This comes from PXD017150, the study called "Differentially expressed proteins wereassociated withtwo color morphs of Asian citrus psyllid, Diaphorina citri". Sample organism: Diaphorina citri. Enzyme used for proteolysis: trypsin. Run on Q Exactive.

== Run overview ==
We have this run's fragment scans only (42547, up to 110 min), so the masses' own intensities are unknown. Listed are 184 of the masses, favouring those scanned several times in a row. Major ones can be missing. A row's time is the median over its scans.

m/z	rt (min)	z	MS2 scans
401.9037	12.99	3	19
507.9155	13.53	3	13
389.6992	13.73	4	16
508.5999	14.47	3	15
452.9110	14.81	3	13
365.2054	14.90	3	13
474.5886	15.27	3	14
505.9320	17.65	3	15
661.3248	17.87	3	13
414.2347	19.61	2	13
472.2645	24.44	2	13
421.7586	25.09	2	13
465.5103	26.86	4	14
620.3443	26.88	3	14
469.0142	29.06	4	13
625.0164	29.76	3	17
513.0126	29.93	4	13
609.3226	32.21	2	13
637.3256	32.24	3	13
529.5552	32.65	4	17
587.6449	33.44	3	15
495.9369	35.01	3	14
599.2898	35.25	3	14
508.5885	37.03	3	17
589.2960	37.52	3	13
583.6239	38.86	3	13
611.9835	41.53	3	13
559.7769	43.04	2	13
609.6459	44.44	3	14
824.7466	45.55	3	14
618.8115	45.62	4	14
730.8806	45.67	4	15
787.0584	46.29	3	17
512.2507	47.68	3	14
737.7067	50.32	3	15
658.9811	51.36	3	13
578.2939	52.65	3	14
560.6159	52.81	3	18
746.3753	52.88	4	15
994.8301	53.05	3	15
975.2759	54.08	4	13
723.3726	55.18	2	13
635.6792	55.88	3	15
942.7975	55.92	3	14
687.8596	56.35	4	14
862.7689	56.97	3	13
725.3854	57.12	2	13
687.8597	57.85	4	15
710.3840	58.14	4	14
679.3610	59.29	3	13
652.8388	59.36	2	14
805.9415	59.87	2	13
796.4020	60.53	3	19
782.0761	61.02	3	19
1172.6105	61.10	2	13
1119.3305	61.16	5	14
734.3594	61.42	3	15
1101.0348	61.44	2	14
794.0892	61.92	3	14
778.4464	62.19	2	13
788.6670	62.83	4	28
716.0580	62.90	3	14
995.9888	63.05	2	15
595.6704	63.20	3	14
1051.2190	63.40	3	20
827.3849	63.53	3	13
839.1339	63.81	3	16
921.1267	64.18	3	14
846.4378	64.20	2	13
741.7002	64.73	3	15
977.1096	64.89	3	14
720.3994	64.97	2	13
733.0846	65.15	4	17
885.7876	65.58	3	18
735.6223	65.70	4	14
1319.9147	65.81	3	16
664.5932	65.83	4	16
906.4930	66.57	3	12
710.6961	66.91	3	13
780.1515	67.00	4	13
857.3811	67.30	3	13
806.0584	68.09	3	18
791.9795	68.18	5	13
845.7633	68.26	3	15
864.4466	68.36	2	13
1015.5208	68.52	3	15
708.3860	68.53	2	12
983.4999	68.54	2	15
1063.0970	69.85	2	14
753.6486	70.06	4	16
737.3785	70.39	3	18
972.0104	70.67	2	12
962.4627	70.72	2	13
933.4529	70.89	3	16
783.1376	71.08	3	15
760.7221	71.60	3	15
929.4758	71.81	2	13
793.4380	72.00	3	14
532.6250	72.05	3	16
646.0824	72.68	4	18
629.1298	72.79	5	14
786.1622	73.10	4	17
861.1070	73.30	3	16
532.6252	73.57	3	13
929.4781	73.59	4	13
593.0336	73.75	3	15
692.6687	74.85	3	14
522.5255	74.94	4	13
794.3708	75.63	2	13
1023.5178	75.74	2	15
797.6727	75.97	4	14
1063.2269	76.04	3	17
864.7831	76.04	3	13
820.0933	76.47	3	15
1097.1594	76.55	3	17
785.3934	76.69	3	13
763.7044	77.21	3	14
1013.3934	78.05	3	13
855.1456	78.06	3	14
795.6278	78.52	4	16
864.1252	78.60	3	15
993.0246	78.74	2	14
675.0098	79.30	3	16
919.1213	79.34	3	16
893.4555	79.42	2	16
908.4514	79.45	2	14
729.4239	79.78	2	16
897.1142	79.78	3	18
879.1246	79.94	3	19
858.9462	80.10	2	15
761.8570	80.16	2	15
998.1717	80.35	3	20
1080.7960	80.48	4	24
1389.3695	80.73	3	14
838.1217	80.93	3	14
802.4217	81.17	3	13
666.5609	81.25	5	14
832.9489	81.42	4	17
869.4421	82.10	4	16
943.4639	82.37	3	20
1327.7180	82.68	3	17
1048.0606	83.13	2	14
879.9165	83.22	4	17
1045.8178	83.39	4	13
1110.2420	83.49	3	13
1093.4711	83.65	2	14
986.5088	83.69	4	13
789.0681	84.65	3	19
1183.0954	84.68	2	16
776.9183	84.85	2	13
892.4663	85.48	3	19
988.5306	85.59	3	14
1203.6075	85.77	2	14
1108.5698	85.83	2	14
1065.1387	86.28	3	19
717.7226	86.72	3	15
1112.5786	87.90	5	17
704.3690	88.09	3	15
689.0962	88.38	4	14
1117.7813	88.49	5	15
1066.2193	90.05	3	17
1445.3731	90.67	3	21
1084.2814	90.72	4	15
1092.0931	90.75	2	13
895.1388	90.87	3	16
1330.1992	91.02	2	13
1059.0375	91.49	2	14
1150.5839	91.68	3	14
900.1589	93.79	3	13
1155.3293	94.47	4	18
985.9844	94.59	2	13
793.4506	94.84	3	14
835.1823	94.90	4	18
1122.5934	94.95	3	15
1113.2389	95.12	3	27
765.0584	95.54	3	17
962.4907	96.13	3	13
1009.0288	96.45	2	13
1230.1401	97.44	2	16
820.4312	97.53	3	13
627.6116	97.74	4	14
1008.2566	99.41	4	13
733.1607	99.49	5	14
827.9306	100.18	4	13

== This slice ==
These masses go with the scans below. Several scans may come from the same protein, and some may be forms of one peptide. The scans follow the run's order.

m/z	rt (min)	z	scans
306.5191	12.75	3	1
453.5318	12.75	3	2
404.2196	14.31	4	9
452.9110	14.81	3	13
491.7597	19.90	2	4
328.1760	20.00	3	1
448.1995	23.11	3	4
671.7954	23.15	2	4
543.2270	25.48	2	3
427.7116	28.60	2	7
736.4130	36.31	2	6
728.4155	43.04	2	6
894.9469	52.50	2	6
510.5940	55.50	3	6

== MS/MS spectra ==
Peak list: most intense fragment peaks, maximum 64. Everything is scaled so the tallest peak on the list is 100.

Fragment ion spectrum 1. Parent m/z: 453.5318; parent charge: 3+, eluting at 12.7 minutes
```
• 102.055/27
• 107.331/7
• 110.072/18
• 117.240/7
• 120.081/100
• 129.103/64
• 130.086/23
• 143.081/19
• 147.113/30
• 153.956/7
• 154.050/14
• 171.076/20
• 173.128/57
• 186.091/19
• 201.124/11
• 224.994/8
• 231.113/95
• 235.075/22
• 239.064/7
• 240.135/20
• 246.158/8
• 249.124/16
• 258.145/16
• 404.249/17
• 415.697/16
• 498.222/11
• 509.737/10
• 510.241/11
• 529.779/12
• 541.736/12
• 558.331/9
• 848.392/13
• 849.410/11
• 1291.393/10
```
Assigned peaks: 147.113 y1, 404.249 y3, 848.392 y7, 498.222 y8(2+), 541.736 y9(2+), 129.103 y1-H2O, 130.086 y1-NH3, 258.145 y2-H2O, 415.697 y7-H2O(2+), 509.737 y9-CH4SO(2+), 102.055 a1, 249.124 a2, 120.081 Imm-F, 510.241 y9-CH4SO(2+) 13C
Peptide: EFSM[Oxidation]EDAEKEK
Confidence: high
Runners-up: none
From: Skin secretory protein xP2-like isoform X1 (LOC103514141, A0A1S3D9I6)

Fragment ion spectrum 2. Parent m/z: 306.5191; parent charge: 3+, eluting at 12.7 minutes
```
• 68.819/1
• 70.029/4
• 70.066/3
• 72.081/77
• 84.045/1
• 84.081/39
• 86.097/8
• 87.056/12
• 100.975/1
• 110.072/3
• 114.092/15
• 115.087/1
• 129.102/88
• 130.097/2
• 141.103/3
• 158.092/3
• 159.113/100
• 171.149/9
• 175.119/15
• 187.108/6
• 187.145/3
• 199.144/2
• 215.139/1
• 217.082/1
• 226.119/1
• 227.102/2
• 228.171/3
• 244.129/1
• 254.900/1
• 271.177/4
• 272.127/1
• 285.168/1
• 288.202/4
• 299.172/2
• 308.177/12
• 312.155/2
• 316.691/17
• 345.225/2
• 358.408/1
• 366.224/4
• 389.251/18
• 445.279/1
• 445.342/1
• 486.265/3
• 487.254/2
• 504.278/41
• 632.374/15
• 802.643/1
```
Assigned peaks: 175.119 y1, 288.202 y2, 389.251 y3, 504.278 y4, 632.374 y5, 316.691 y5(2+), 366.224 y6(2+), 187.108 b2, 158.092 y1-NH3, 271.177 y2-NH3, 486.265 y4-H2O, 487.254 y4-NH3, 244.129 y4-NH3(2+), 308.177 y5-NH3(2+), 159.113 a2, 171.149 int. VV-CO, 187.145 int. TL-CO, 199.144 int. VV, 215.139 int. TL, 217.082 int. DT, 228.171 int. VK, 72.081 Imm-V, 84.081 Imm-K-NH3, 86.097 Imm-L/I
Peptide: SVVKDTLR
Confidence: high
Runners-up: none
From: Skin secretory protein xP2-like isoform X1 (LOC103514141, A0A1S3D9I6)

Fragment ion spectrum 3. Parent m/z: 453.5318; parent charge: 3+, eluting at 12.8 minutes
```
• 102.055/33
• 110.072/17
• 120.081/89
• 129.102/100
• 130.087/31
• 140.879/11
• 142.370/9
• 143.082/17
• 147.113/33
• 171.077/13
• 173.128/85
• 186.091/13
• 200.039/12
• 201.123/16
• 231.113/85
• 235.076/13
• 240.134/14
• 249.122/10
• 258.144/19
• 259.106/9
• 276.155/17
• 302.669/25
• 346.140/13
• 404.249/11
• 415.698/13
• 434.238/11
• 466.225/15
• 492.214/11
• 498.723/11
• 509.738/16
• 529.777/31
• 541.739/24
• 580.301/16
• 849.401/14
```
Same precursor as scan 1 and at about the same time. The peaks in common include that scan's y1, y3 and y9(2+).
Assigned peaks: 147.113 y1, 276.155 y2, 404.249 y3, 302.669 y5(2+), 541.739 y9(2+), 129.102 y1-H2O, 130.087 y1-NH3, 258.144 y2-H2O, 415.698 y7-H2O(2+), 509.738 y9-CH4SO(2+), 259.106 b2-H2O, 346.140 b3-H2O, 102.055 a1, 249.122 a2, 120.081 Imm-F
Peptide: EFSM[Oxidation]EDAEKEK
Confidence: high
Runners-up: none
From: Skin secretory protein xP2-like isoform X1 (LOC103514141, A0A1S3D9I6)

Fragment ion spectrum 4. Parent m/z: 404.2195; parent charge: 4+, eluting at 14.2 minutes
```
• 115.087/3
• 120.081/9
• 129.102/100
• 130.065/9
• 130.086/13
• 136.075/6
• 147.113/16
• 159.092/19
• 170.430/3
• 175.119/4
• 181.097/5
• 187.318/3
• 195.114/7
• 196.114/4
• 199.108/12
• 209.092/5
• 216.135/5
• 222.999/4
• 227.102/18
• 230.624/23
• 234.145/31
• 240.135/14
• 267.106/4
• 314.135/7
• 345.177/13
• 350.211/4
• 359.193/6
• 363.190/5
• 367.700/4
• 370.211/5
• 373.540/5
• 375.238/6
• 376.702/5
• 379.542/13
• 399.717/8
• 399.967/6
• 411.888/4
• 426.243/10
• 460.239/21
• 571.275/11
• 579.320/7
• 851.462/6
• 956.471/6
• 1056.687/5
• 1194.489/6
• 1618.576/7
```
Assigned peaks: 147.113 y1, 234.145 y2, 363.190 y3, 460.239 y4, 230.624 y4(2+), 359.193 y6(2+), 129.102 y1-H2O, 130.086 y1-NH3, 216.135 y2-H2O, 345.177 y3-H2O, 571.275 y5-H2O, 240.135 b2-H2O, 399.967 precursor-NH3(4+), 314.135 int. PES, 159.092 Imm-W
Peptide: EKKPEWVKEPESK
Confidence: high
Runners-up: none
From: Skin secretory protein xP2-like isoform X1 (LOC103514141, A0A1S3D9I6)

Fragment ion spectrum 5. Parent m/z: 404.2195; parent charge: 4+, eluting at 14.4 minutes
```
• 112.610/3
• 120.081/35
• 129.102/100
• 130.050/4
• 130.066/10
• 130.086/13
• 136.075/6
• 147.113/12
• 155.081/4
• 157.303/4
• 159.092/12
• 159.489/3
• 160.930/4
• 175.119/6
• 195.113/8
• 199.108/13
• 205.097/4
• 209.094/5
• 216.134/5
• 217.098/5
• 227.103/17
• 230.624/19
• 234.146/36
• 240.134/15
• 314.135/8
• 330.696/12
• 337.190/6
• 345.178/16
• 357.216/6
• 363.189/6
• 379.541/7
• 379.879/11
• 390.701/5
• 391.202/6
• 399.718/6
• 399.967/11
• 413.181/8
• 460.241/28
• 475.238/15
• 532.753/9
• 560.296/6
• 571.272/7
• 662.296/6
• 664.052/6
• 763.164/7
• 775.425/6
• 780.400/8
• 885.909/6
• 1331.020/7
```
Same precursor as scan 4 and at about the same time. The peaks in common include scan 4's y1, y2, y3, y4 and y4(2+).
Assigned peaks: 147.113 y1, 234.146 y2, 363.189 y3, 460.241 y4, 230.624 y4(2+), 399.718 b6(2+), 129.102 y1-H2O, 130.086 y1-NH3, 216.134 y2-H2O, 345.178 y3-H2O, 571.272 y5-H2O, 240.134 b2-H2O, 780.400 b6-H2O, 390.701 b6-H2O(2+), 391.202 b6-NH3(2+), 399.967 precursor-NH3(4+), 314.135 int. PES, 357.216 int. VKE, 413.181 int. PEW, 159.092 Imm-W
Peptide: EKKPEWVKEPESK
Confidence: fairly high
Runners-up: none
From: Skin secretory protein xP2-like isoform X1 (LOC103514141, A0A1S3D9I6)

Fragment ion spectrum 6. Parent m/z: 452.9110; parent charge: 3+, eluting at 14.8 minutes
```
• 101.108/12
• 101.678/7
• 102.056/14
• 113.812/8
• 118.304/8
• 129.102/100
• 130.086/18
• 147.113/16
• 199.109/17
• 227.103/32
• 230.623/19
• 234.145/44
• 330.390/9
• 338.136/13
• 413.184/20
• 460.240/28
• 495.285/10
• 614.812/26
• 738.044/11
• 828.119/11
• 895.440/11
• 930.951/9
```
Compared with scan 4, the neutral mass is about 257.14 Da lighter. Recurring here: that scan's y1, y2, y4 and y4(2+).
Assigned peaks: 147.113 y1, 234.145 y2, 460.240 y4, 230.623 y4(2+), 614.812 y10(2+), 129.102 y1-H2O, 130.086 y1-NH3, 101.108 a1, 413.184 int. PEW, 102.056 Imm-E
Peptide: KPEWVKEPESK
Confidence: fairly high
Runners-up: none
From: Skin secretory protein xP2-like isoform X1 (LOC103514141, A0A1S3D9I6)

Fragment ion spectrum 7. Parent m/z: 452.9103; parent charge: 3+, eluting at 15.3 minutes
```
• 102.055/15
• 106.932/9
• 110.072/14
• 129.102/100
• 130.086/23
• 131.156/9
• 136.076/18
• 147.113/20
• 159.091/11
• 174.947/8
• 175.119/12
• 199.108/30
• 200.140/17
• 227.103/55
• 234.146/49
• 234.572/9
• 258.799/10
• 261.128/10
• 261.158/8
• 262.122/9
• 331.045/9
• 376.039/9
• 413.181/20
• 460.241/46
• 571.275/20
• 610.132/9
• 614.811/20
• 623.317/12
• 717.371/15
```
The same precursor as scan 6. Recurring here: scan 6's y1, y2, y4 and y10(2+).
Assigned peaks: 147.113 y1, 234.146 y2, 460.241 y4, 717.371 y6, 614.811 y10(2+), 129.102 y1-H2O, 130.086 y1-NH3, 571.275 y5-H2O, 623.317 b5-NH3, 413.181 int. PEW, 102.055 Imm-E, 159.091 Imm-W
Peptide: KPEWVKEPESK
Confidence: high
Runners-up: none
From: Skin secretory protein xP2-like isoform X1 (LOC103514141, A0A1S3D9I6)

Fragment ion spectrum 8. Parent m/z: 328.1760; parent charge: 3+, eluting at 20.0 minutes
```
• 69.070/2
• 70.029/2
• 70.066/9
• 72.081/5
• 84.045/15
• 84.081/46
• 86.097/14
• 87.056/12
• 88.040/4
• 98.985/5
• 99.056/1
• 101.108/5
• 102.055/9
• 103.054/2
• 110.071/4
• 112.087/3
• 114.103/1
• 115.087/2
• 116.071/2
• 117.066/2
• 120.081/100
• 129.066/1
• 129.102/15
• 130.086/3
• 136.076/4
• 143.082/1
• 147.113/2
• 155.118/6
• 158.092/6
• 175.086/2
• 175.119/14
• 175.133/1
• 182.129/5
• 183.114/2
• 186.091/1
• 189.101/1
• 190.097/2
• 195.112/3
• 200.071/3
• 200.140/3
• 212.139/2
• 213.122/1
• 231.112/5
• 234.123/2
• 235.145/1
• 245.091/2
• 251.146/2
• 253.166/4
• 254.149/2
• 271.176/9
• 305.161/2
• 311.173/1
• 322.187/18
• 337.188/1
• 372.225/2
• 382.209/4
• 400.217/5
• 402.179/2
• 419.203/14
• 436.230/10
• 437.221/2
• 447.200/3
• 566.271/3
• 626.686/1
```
Assigned peaks: 175.119 y1, 322.187 y2, 436.230 y3, 200.140 b2, 271.176 b3, 400.217 b4, 158.092 y1-NH3, 305.161 y2-NH3, 419.203 y3-NH3, 566.271 y4-NH3, 182.129 b2-H2O, 183.114 b2-NH3, 253.166 b3-H2O, 254.149 b3-NH3, 382.209 b4-H2O, 101.108 a1, 372.225 a4, 115.087 int. AA-CO, 143.082 int. AA, 84.045 Imm-E-H2O, 84.081 Imm-K-NH3, 87.056 Imm-N, 102.055 Imm-E, 112.087 Imm-R-NH3, 120.081 Imm-F
Peptide: KAAEFNFR
Confidence: high
Runners-up: none
From: Skin secretory protein xP2-like isoform X1 (LOC103514141, A0A1S3D9I6)

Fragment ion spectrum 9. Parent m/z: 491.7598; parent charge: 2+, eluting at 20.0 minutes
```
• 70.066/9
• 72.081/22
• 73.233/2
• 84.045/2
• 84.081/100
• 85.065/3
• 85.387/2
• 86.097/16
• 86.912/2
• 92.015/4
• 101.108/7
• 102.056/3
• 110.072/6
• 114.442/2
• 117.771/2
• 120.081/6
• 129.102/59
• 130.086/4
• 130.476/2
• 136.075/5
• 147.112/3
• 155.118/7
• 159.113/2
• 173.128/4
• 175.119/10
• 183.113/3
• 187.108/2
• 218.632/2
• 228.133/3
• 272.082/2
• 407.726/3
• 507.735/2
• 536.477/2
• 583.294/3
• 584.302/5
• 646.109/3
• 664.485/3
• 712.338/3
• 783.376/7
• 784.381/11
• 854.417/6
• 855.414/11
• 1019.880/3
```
Assigned peaks: 175.119 y1, 583.294 y4, 712.338 y5, 783.376 y6, 854.417 y7, 183.113 b2-NH3, 101.108 a1, 84.045 Imm-E-H2O, 84.081 Imm-K-NH3, 102.056 Imm-E, 120.081 Imm-F
Peptide: KAAEFNFR
Confidence: fairly high
Runners-up: none
From: Skin secretory protein xP2-like isoform X1 (LOC103514141, A0A1S3D9I6)

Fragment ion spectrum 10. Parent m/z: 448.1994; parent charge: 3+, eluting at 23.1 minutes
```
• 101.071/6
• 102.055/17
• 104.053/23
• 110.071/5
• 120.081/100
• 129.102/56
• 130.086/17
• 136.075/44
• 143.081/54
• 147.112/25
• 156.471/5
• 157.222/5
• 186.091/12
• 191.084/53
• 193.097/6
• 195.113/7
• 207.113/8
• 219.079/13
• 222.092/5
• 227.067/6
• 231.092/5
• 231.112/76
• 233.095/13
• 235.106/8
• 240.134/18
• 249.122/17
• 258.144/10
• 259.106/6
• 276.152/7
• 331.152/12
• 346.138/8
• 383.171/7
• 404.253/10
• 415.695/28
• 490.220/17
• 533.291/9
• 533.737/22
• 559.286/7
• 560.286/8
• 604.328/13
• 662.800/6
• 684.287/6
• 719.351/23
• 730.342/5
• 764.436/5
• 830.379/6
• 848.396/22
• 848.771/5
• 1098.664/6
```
Against scan 1, this peptide measures about 16.00 Da lighter. The peaks in common include that scan's y1, y3 and y7. Shifted by that mass, divided by the ion's charge: that scan's y8(2+) to 490.220, y9(2+) to 533.737.
Assigned peaks: 147.112 y1, 276.152 y2, 404.253 y3, 533.291 y4, 604.328 y5, 719.351 y6, 848.396 y7, 490.220 y8(2+), 533.737 y9(2+), 129.102 y1-H2O, 130.086 y1-NH3, 258.144 y2-H2O, 830.379 y7-H2O, 415.695 y7-H2O(2+), 259.106 b2-H2O, 346.138 b3-H2O, 102.055 a1, 249.122 a2, 191.084 int. SM-CO, 207.113 int. FS-CO, 219.079 int. SM, 235.106 int. FS, 104.053 Imm-M, 120.081 Imm-F
Peptide: EFSMEDAEKEK
Confidence: high
Runners-up: none
From: Skin secretory protein xP2-like isoform X1 (LOC103514141, A0A1S3D9I6)

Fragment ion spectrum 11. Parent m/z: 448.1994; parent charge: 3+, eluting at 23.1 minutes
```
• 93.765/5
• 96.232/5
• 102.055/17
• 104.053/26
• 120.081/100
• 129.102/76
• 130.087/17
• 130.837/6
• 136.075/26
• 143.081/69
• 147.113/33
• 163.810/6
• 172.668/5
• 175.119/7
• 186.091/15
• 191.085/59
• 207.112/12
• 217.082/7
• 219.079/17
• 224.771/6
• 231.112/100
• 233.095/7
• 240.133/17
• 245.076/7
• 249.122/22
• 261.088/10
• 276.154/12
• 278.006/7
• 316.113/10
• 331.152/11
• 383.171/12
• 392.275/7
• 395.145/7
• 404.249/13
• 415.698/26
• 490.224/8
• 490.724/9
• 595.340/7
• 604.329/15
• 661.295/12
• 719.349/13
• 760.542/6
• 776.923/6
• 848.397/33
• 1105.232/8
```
The same precursor as scan 10 and at about the same time. The peaks in common include that scan's y1, y2, y3, y5, y6, y7 and y8(2+).
Assigned peaks: 147.113 y1, 276.154 y2, 404.249 y3, 604.329 y5, 719.349 y6, 848.397 y7, 490.224 y8(2+), 129.102 y1-H2O, 130.087 y1-NH3, 415.698 y7-H2O(2+), 102.055 a1, 249.122 a2, 316.113 int. EDA, 104.053 Imm-M, 120.081 Imm-F, 490.724 y8(2+) 13C
Peptide: EFSMEDAEKEK
Confidence: high
Runners-up: none
From: Skin secretory protein xP2-like isoform X1 (LOC103514141, A0A1S3D9I6)

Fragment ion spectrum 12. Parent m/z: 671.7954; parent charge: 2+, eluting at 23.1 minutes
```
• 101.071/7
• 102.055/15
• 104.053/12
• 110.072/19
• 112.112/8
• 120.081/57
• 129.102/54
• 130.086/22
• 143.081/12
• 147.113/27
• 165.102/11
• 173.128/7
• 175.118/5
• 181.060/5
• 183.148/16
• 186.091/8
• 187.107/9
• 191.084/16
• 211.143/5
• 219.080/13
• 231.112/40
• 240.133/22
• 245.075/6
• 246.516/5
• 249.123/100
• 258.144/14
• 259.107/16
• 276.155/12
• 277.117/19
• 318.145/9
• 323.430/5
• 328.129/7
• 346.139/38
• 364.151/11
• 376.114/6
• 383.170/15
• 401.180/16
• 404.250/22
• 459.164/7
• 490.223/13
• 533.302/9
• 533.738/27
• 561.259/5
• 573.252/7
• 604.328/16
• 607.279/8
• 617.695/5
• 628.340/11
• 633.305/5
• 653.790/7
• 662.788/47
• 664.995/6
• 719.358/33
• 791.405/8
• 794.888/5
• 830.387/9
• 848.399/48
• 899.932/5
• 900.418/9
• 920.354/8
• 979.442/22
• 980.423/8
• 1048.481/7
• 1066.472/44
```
The same neutral mass as scan 10, at another charge and at about the same time. The peaks in common include that scan's y1, y2, y3, y5, y6, y7, y8(2+) and y9(2+).
Assigned peaks: 147.113 y1, 276.155 y2, 404.250 y3, 604.328 y5, 719.358 y6, 848.399 y7, 979.442 y8, 490.223 y8(2+), 1066.472 y9, 533.738 y9(2+), 607.279 y10(2+), 277.117 b2, 364.151 b3, 129.102 y1-H2O, 130.086 y1-NH3, 258.144 y2-H2O, 830.387 y7-H2O, 259.107 b2-H2O, 346.139 b3-H2O, 102.055 a1, 249.123 a2, 662.788 precursor-H2O(2+), 191.084 int. SM-CO, 219.080 int. SM, 245.075 int. ED, 376.114 int. MED, 104.053 Imm-M, 120.081 Imm-F
Peptide: EFSMEDAEKEK
Confidence: high
Runners-up: none
From: Skin secretory protein xP2-like isoform X1 (LOC103514141, A0A1S3D9I6)

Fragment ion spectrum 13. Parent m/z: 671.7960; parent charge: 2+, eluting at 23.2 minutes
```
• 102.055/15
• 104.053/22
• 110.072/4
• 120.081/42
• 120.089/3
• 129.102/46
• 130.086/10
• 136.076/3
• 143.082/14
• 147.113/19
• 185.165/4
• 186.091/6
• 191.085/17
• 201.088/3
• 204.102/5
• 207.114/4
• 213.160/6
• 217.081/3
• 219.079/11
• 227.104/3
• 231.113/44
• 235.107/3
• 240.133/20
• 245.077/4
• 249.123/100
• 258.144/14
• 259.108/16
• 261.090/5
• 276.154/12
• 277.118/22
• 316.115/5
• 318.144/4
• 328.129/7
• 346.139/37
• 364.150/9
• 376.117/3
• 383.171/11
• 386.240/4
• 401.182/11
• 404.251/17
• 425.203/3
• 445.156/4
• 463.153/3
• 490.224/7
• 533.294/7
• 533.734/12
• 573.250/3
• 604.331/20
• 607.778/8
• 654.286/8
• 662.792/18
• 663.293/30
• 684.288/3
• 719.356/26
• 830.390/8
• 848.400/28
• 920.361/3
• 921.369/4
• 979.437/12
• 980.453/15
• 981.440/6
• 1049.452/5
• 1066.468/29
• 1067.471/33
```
The same neutral mass as scan 10, in a different charge state and at about the same time. Shared peaks include that scan's y2, y3, y4, y5, y6, y7, y8(2+) and y9(2+).
Assigned peaks: 147.113 y1, 276.154 y2, 404.251 y3, 533.294 y4, 604.331 y5, 719.356 y6, 848.400 y7, 979.437 y8, 490.224 y8(2+), 1066.468 y9, 533.734 y9(2+), 277.118 b2, 364.150 b3, 129.102 y1-H2O, 130.086 y1-NH3, 258.144 y2-H2O, 386.240 y3-H2O, 830.390 y7-H2O, 1049.452 y9-NH3, 259.108 b2-H2O, 346.139 b3-H2O, 102.055 a1, 249.123 a2, 662.792 precursor-H2O(2+), 191.085 int. SM-CO, 201.088 int. AE, 207.114 int. FS-CO, 217.081 int. ED-CO, 219.079 int. SM, 235.107 int. FS, 245.077 int. ED, 261.090 int. ME, 316.115 int. EDA, 376.117 int. MED, 445.156 int. EDAE, 463.153 int. SMED, 104.053 Imm-M, 120.081 Imm-F, 1067.471 y9 13C
Peptide: EFSMEDAEKEK
Confidence: high
Runners-up: none
From: Skin secretory protein xP2-like isoform X1 (LOC103514141, A0A1S3D9I6)

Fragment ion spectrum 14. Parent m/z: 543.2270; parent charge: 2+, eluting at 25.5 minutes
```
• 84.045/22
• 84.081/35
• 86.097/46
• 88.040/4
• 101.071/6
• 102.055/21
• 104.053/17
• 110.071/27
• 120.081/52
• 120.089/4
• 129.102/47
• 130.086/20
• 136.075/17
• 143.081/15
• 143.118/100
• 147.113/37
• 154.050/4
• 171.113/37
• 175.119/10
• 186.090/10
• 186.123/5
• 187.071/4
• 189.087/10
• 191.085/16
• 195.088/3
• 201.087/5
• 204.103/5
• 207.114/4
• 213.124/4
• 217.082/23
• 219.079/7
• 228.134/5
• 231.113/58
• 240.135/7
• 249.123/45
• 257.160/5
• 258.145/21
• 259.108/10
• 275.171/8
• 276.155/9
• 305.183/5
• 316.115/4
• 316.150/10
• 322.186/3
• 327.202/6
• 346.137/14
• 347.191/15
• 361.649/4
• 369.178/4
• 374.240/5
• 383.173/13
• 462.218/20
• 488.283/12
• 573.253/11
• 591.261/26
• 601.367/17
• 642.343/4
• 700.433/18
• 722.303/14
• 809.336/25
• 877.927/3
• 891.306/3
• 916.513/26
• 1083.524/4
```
Against scan 12, this peptide measures about 257.14 Da lighter. The peaks in common include scan 12's y1 and y2. Shifted by that mass: scan 12's y5 to 347.191 (y3 here), y6 to 462.218 (y4 here), y7 to 591.261 (y5 here), y8 to 722.303 (y6 here), y9 to 809.336 (y7 here).
Assigned peaks: 147.113 y1, 276.155 y2, 347.191 y3, 462.218 y4, 591.261 y5, 722.303 y6, 809.336 y7, 129.102 y1-H2O, 130.086 y1-NH3, 258.145 y2-H2O, 573.253 y5-H2O, 259.108 b2-H2O, 346.137 b3-H2O, 102.055 a1, 249.123 a2, 316.115 int. EDA, 84.045 Imm-E-H2O, 84.081 Imm-K-NH3, 88.040 Imm-D, 104.053 Imm-M, 120.081 Imm-F
Peptide: EFSMEDAEK
Confidence: high
Runners-up: none
From: Skin secretory protein xP2-like isoform X1 (LOC103514141, A0A1S3D9I6)

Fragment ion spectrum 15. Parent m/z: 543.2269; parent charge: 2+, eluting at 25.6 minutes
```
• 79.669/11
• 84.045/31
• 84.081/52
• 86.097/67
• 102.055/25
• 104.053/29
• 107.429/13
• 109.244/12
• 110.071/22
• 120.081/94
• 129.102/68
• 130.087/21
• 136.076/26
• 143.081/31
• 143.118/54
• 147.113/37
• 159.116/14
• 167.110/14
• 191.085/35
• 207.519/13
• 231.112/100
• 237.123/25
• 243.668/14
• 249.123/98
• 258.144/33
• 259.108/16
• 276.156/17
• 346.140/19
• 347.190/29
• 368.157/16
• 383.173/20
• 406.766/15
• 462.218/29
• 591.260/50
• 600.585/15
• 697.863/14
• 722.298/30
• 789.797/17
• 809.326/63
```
Same precursor as scan 14 and at about the same time. The peaks in common include scan 14's y1, y2, y3, y4, y5, y6 and y7.
Assigned peaks: 147.113 y1, 276.156 y2, 347.190 y3, 462.218 y4, 591.260 y5, 722.298 y6, 809.326 y7, 129.102 y1-H2O, 130.087 y1-NH3, 258.144 y2-H2O, 259.108 b2-H2O, 346.140 b3-H2O, 102.055 a1, 249.123 a2, 84.045 Imm-E-H2O, 84.081 Imm-K-NH3, 104.053 Imm-M, 120.081 Imm-F
Peptide: EFSMEDAEK
Confidence: high
Runners-up: none
From: Skin secretory protein xP2-like isoform X1 (LOC103514141, A0A1S3D9I6)

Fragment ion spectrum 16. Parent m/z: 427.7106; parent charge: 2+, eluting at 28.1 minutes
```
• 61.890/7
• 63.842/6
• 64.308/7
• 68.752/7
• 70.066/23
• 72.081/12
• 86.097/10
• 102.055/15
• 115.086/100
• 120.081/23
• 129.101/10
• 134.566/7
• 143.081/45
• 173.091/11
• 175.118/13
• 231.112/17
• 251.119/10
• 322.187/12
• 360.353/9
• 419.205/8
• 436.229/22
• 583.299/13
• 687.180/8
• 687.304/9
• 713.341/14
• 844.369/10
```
Relative to scan 8, the neutral mass is about 128.10 Da lighter. Recurring here: scan 8's y1, y2 and y3. Shifted by that mass: scan 8's b3 to 143.081 (b2 here).
Assigned peaks: 175.118 y1, 322.187 y2, 436.229 y3, 583.299 y4, 143.081 b2, 115.086 a2, 102.055 Imm-E, 120.081 Imm-F
Peptide: AAEFNFR
Confidence: high
Runners-up: none
From: Skin secretory protein xP2-like isoform X1 (LOC103514141, A0A1S3D9I6)

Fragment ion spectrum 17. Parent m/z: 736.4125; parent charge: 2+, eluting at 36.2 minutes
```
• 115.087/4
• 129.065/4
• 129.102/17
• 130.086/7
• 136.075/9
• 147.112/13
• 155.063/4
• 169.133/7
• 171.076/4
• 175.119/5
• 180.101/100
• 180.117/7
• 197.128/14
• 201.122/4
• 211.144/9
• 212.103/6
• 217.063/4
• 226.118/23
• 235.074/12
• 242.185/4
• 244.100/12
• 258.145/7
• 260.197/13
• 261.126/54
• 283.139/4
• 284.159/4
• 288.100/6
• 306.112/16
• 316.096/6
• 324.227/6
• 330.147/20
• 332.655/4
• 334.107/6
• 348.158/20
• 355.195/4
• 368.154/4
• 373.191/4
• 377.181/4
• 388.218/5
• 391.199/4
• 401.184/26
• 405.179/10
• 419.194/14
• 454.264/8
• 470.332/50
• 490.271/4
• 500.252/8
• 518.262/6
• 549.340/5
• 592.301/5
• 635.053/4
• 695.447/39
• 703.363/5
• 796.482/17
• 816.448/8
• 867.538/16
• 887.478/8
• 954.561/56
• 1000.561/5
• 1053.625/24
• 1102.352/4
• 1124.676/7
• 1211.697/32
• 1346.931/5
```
Assigned peaks: 147.112 y1, 260.197 y2, 470.332 y4, 695.447 y6, 796.482 y7, 867.538 y8, 954.561 y9, 1053.625 y10, 1124.676 y11, 1211.697 y12, 261.126 b2, 348.158 b3, 419.194 b4, 518.262 b5, 129.102 y1-H2O, 130.086 y1-NH3, 242.185 y2-H2O, 197.128 b2-CH4SO, 284.159 b3-CH4SO, 330.147 b3-H2O, 355.195 b4-CH4SO, 401.184 b4-H2O, 454.264 b5-CH4SO, 500.252 b5-H2O, 391.199 a4, 490.271 a5, 211.144 int. PL, 217.063 int. M[Oxidation]S-H2O, 226.118 int. PQ, 235.074 int. M[Oxidation]S, 258.145 int. SAV, 288.100 int. M[Oxidation]SA-H2O, 306.112 int. M[Oxidation]SA, 324.227 int. PLL, 405.179 int. M[Oxidation]SAV, 549.340 int. PQPLL
Peptide: LM[Oxidation]SAVSATPQPLLK
Confidence: high
Runners-up: none
From: Skin secretory protein xP2-like isoform X1 (LOC103514141, A0A1S3D9I6)

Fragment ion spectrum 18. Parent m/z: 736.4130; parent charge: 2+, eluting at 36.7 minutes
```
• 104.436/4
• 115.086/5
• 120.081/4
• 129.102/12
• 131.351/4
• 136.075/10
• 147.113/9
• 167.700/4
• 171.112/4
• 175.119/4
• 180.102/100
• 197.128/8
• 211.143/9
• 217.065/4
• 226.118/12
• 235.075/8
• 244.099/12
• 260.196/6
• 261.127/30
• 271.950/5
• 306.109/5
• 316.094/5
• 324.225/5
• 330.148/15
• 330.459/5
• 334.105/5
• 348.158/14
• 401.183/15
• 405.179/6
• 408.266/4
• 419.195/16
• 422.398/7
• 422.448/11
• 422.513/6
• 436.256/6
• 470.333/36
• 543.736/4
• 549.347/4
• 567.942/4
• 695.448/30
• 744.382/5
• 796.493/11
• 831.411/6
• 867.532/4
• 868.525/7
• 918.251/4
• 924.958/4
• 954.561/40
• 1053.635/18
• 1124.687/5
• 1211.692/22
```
Same precursor as scan 17. Shared peaks include that scan's y2, y4, y6, y7, y8, y9, y10 and y12.
Assigned peaks: 147.113 y1, 260.196 y2, 470.333 y4, 695.448 y6, 796.493 y7, 867.532 y8, 954.561 y9, 1053.635 y10, 1211.692 y12, 261.127 b2, 348.158 b3, 419.195 b4, 129.102 y1-H2O, 197.128 b2-CH4SO, 330.148 b3-H2O, 401.183 b4-H2O, 171.112 int. AV, 211.143 int. PL, 217.065 int. M[Oxidation]S-H2O, 226.118 int. PQ, 235.075 int. M[Oxidation]S, 324.225 int. PLL, 405.179 int. M[Oxidation]SAV, 436.256 int. PQPL
Peptide: LM[Oxidation]SAVSATPQPLLK
Confidence: high
Runners-up: none
From: Skin secretory protein xP2-like isoform X1 (LOC103514141, A0A1S3D9I6)

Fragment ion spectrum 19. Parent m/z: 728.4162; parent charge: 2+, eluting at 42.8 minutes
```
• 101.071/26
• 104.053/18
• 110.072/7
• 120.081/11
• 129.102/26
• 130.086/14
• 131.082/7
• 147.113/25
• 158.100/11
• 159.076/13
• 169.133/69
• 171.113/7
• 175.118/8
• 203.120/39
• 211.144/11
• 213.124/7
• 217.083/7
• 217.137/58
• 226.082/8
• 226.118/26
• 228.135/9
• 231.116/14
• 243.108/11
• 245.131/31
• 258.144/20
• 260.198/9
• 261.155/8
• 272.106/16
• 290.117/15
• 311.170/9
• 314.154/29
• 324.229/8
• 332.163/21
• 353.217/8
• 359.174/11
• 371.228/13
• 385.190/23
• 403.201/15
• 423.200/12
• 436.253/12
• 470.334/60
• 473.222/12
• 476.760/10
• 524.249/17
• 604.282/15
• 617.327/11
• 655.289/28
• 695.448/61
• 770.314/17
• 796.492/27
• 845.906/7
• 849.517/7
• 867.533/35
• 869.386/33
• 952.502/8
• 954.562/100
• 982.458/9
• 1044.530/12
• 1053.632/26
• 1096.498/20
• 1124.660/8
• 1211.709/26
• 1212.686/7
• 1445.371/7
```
Against scan 17, this peptide measures about 15.99 Da lighter. The peaks in common include scan 17's y4, y6, y7, y8, y9, y10, y11 and y12. Moved by the same mass: scan 17's b2 to 245.131, b3 to 332.163, b4 to 403.201.
Assigned peaks: 147.113 y1, 260.198 y2, 470.334 y4, 695.448 y6, 796.492 y7, 867.533 y8, 954.562 y9, 1053.632 y10, 1124.660 y11, 1211.709 y12, 245.131 b2, 332.163 b3, 403.201 b4, 129.102 y1-H2O, 130.086 y1-NH3, 849.517 y8-H2O, 314.154 b3-H2O, 385.190 b4-H2O, 217.137 a2, 131.082 int. SA-CO, 159.076 int. SA, 171.113 int. AV, 211.144 int. PL, 226.118 int. PQ, 258.144 int. SAV, 272.106 int. MSA-H2O, 290.117 int. MSA, 324.229 int. PLL, 436.253 int. PQPL, 101.071 Imm-Q, 104.053 Imm-M
Peptide: LMSAVSATPQPLLK
Confidence: high
Runners-up: none
From: Skin secretory protein xP2-like isoform X1 (LOC103514141, A0A1S3D9I6)

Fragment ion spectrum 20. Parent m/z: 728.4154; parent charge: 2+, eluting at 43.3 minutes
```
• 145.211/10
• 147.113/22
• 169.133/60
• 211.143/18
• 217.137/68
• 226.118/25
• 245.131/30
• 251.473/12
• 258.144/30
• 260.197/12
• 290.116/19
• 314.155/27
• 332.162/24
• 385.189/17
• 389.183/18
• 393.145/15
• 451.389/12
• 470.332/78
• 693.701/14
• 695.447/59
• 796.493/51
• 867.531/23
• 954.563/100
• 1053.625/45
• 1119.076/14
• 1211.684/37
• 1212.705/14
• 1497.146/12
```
Same precursor as scan 19. Recurring here: scan 19's y2, y4, y6, y7, y8, y9, y10 and y12.
Assigned peaks: 147.113 y1, 260.197 y2, 470.332 y4, 695.447 y6, 796.493 y7, 867.531 y8, 954.563 y9, 1053.625 y10, 1211.684 y12, 245.131 b2, 332.162 b3, 314.155 b3-H2O, 385.189 b4-H2O, 217.137 a2, 211.143 int. PL, 226.118 int. PQ, 258.144 int. SAV, 290.116 int. MSA, 389.183 int. MSAV
Peptide: LMSAVSATPQPLLK
Confidence: high
Runners-up: none
From: Skin secretory protein xP2-like isoform X1 (LOC103514141, A0A1S3D9I6)

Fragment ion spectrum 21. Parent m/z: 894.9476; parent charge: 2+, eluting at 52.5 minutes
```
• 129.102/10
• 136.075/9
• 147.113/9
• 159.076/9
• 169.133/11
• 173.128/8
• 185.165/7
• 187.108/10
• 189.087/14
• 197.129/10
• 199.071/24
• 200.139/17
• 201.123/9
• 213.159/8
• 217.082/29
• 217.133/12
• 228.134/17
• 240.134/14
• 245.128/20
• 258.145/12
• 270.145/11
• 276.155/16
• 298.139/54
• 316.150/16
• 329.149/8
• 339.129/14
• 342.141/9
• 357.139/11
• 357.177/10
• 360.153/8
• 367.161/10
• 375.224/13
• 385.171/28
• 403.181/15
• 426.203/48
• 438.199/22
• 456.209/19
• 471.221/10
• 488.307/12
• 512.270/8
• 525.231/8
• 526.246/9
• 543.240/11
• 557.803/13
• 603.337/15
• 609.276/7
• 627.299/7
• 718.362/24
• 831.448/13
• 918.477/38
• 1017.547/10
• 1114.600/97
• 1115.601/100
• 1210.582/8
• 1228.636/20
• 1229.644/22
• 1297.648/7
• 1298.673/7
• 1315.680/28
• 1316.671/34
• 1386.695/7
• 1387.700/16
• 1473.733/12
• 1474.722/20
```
Assigned peaks: 147.113 y1, 276.155 y2, 375.224 y3, 488.307 y4, 603.337 y5, 718.362 y6, 831.448 y7, 918.477 y8, 1017.547 y9, 1114.600 y10, 557.803 y10(2+), 1228.636 y11, 1315.680 y12, 1473.733 y14, 217.082 b2, 316.150 b3, 403.181 b4, 129.102 y1-H2O, 258.145 y2-H2O, 199.071 b2-H2O, 298.139 b3-H2O, 385.171 b4-H2O, 456.209 b5-H2O, 543.240 b6-H2O, 189.087 a2, 159.076 int. SA, 169.133 int. PV-CO, 173.128 int. TV-CO, 185.165 int. LV-CO, 187.108 int. VS, 197.129 int. PV, 201.123 int. TV, 213.159 int. LV, 360.153 int. SASN, 512.270 int. PVSID, 627.299 int. PVSIDD, 1115.601 y10 13C, 1229.644 y11 13C
Peptide: DTVSASNPVSIDDLVEK
Confidence: high
Runners-up: none
From: Skin secretory protein xP2-like isoform X1 (LOC103514141, A0A1S3D9I6)

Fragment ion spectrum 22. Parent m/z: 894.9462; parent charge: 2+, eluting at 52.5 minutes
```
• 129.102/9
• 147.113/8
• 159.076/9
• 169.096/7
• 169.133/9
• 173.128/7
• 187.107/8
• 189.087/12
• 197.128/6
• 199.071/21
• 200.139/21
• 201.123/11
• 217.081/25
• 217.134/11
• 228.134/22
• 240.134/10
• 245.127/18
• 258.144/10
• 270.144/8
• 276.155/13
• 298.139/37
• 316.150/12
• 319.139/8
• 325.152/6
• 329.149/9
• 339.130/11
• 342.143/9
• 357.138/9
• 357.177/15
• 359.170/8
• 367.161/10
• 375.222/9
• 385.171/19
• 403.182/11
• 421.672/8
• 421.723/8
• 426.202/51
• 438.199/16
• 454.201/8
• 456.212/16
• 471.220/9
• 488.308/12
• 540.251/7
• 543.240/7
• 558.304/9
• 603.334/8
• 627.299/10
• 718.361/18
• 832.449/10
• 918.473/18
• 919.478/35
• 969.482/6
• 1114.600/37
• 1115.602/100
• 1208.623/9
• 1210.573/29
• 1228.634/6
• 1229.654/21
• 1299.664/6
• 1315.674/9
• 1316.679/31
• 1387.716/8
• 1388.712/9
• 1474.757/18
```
The same precursor as scan 21 and at about the same time. Shared peaks include scan 21's y3, y4, y5, y6, y8, y10, y11 and y12.
Assigned peaks: 147.113 y1, 276.155 y2, 375.222 y3, 488.308 y4, 603.334 y5, 718.361 y6, 918.473 y8, 1114.600 y10, 1228.634 y11, 1315.674 y12, 217.081 b2, 316.150 b3, 403.182 b4, 129.102 y1-H2O, 258.144 y2-H2O, 199.071 b2-H2O, 298.139 b3-H2O, 385.171 b4-H2O, 456.212 b5-H2O, 543.240 b6-H2O, 189.087 a2, 627.299 int. PVSIDD
Peptide: DTVSASNPVSIDDLVEK
Confidence: high
Runners-up: none
From: Skin secretory protein xP2-like isoform X1 (LOC103514141, A0A1S3D9I6)

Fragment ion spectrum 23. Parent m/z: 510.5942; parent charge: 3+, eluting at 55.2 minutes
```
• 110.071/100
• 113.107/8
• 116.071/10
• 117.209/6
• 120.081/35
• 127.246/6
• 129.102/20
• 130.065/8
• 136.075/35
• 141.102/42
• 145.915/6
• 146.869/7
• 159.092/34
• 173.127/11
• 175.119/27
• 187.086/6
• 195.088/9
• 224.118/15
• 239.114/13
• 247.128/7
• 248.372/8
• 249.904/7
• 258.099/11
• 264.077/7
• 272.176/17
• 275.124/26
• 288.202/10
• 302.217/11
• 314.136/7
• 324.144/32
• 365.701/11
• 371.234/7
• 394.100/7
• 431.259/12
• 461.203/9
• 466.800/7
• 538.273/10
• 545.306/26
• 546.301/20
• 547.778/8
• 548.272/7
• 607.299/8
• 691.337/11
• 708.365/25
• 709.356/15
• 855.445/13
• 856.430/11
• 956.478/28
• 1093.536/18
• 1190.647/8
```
Assigned peaks: nothing assigned
Peptide: none found

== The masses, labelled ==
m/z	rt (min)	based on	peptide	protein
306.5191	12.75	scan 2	SVVKDTLR	Skin secretory protein xP2-like isoform X1 (A0A1S3D9I6)
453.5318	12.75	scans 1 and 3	EFSM[Oxidation]EDAEKEK	Skin secretory protein xP2-like isoform X1 (A0A1S3D9I6)
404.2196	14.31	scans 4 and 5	EKKPEWVKEPESK	Skin secretory protein xP2-like isoform X1 (A0A1S3D9I6)
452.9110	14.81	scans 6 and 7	KPEWVKEPESK	Skin secretory protein xP2-like isoform X1 (A0A1S3D9I6)
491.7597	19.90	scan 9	KAAEFNFR	Skin secretory protein xP2-like isoform X1 (A0A1S3D9I6)
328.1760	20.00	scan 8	KAAEFNFR	Skin secretory protein xP2-like isoform X1 (A0A1S3D9I6)
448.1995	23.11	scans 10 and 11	EFSMEDAEKEK	Skin secretory protein xP2-like isoform X1 (A0A1S3D9I6)
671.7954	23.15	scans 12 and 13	EFSMEDAEKEK	Skin secretory protein xP2-like isoform X1 (A0A1S3D9I6)
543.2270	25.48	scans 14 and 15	EFSMEDAEK	Skin secretory protein xP2-like isoform X1 (A0A1S3D9I6)
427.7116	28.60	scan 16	AAEFNFR	Skin secretory protein xP2-like isoform X1 (A0A1S3D9I6)
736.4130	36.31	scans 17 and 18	LM[Oxidation]SAVSATPQPLLK	Skin secretory protein xP2-like isoform X1 (A0A1S3D9I6)
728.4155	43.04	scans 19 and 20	LMSAVSATPQPLLK	Skin secretory protein xP2-like isoform X1 (A0A1S3D9I6)
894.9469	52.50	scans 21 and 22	DTVSASNPVSIDDLVEK	Skin secretory protein xP2-like isoform X1 (A0A1S3D9I6)
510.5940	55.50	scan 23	no label	-

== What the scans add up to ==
- Scans 1, 2, 3, 4, 5, 6, 7, 8, 9, 10, 11, 12, 13, 14, 15, 16, 17, 18, 19, 20, 21 and 22: 9 peptides of Skin secretory protein xP2-like isoform X1 (LOC103514141, A0A1S3D9I6). These scans cover residues 176-183, 193-214 and 292-330 of its 471 residues.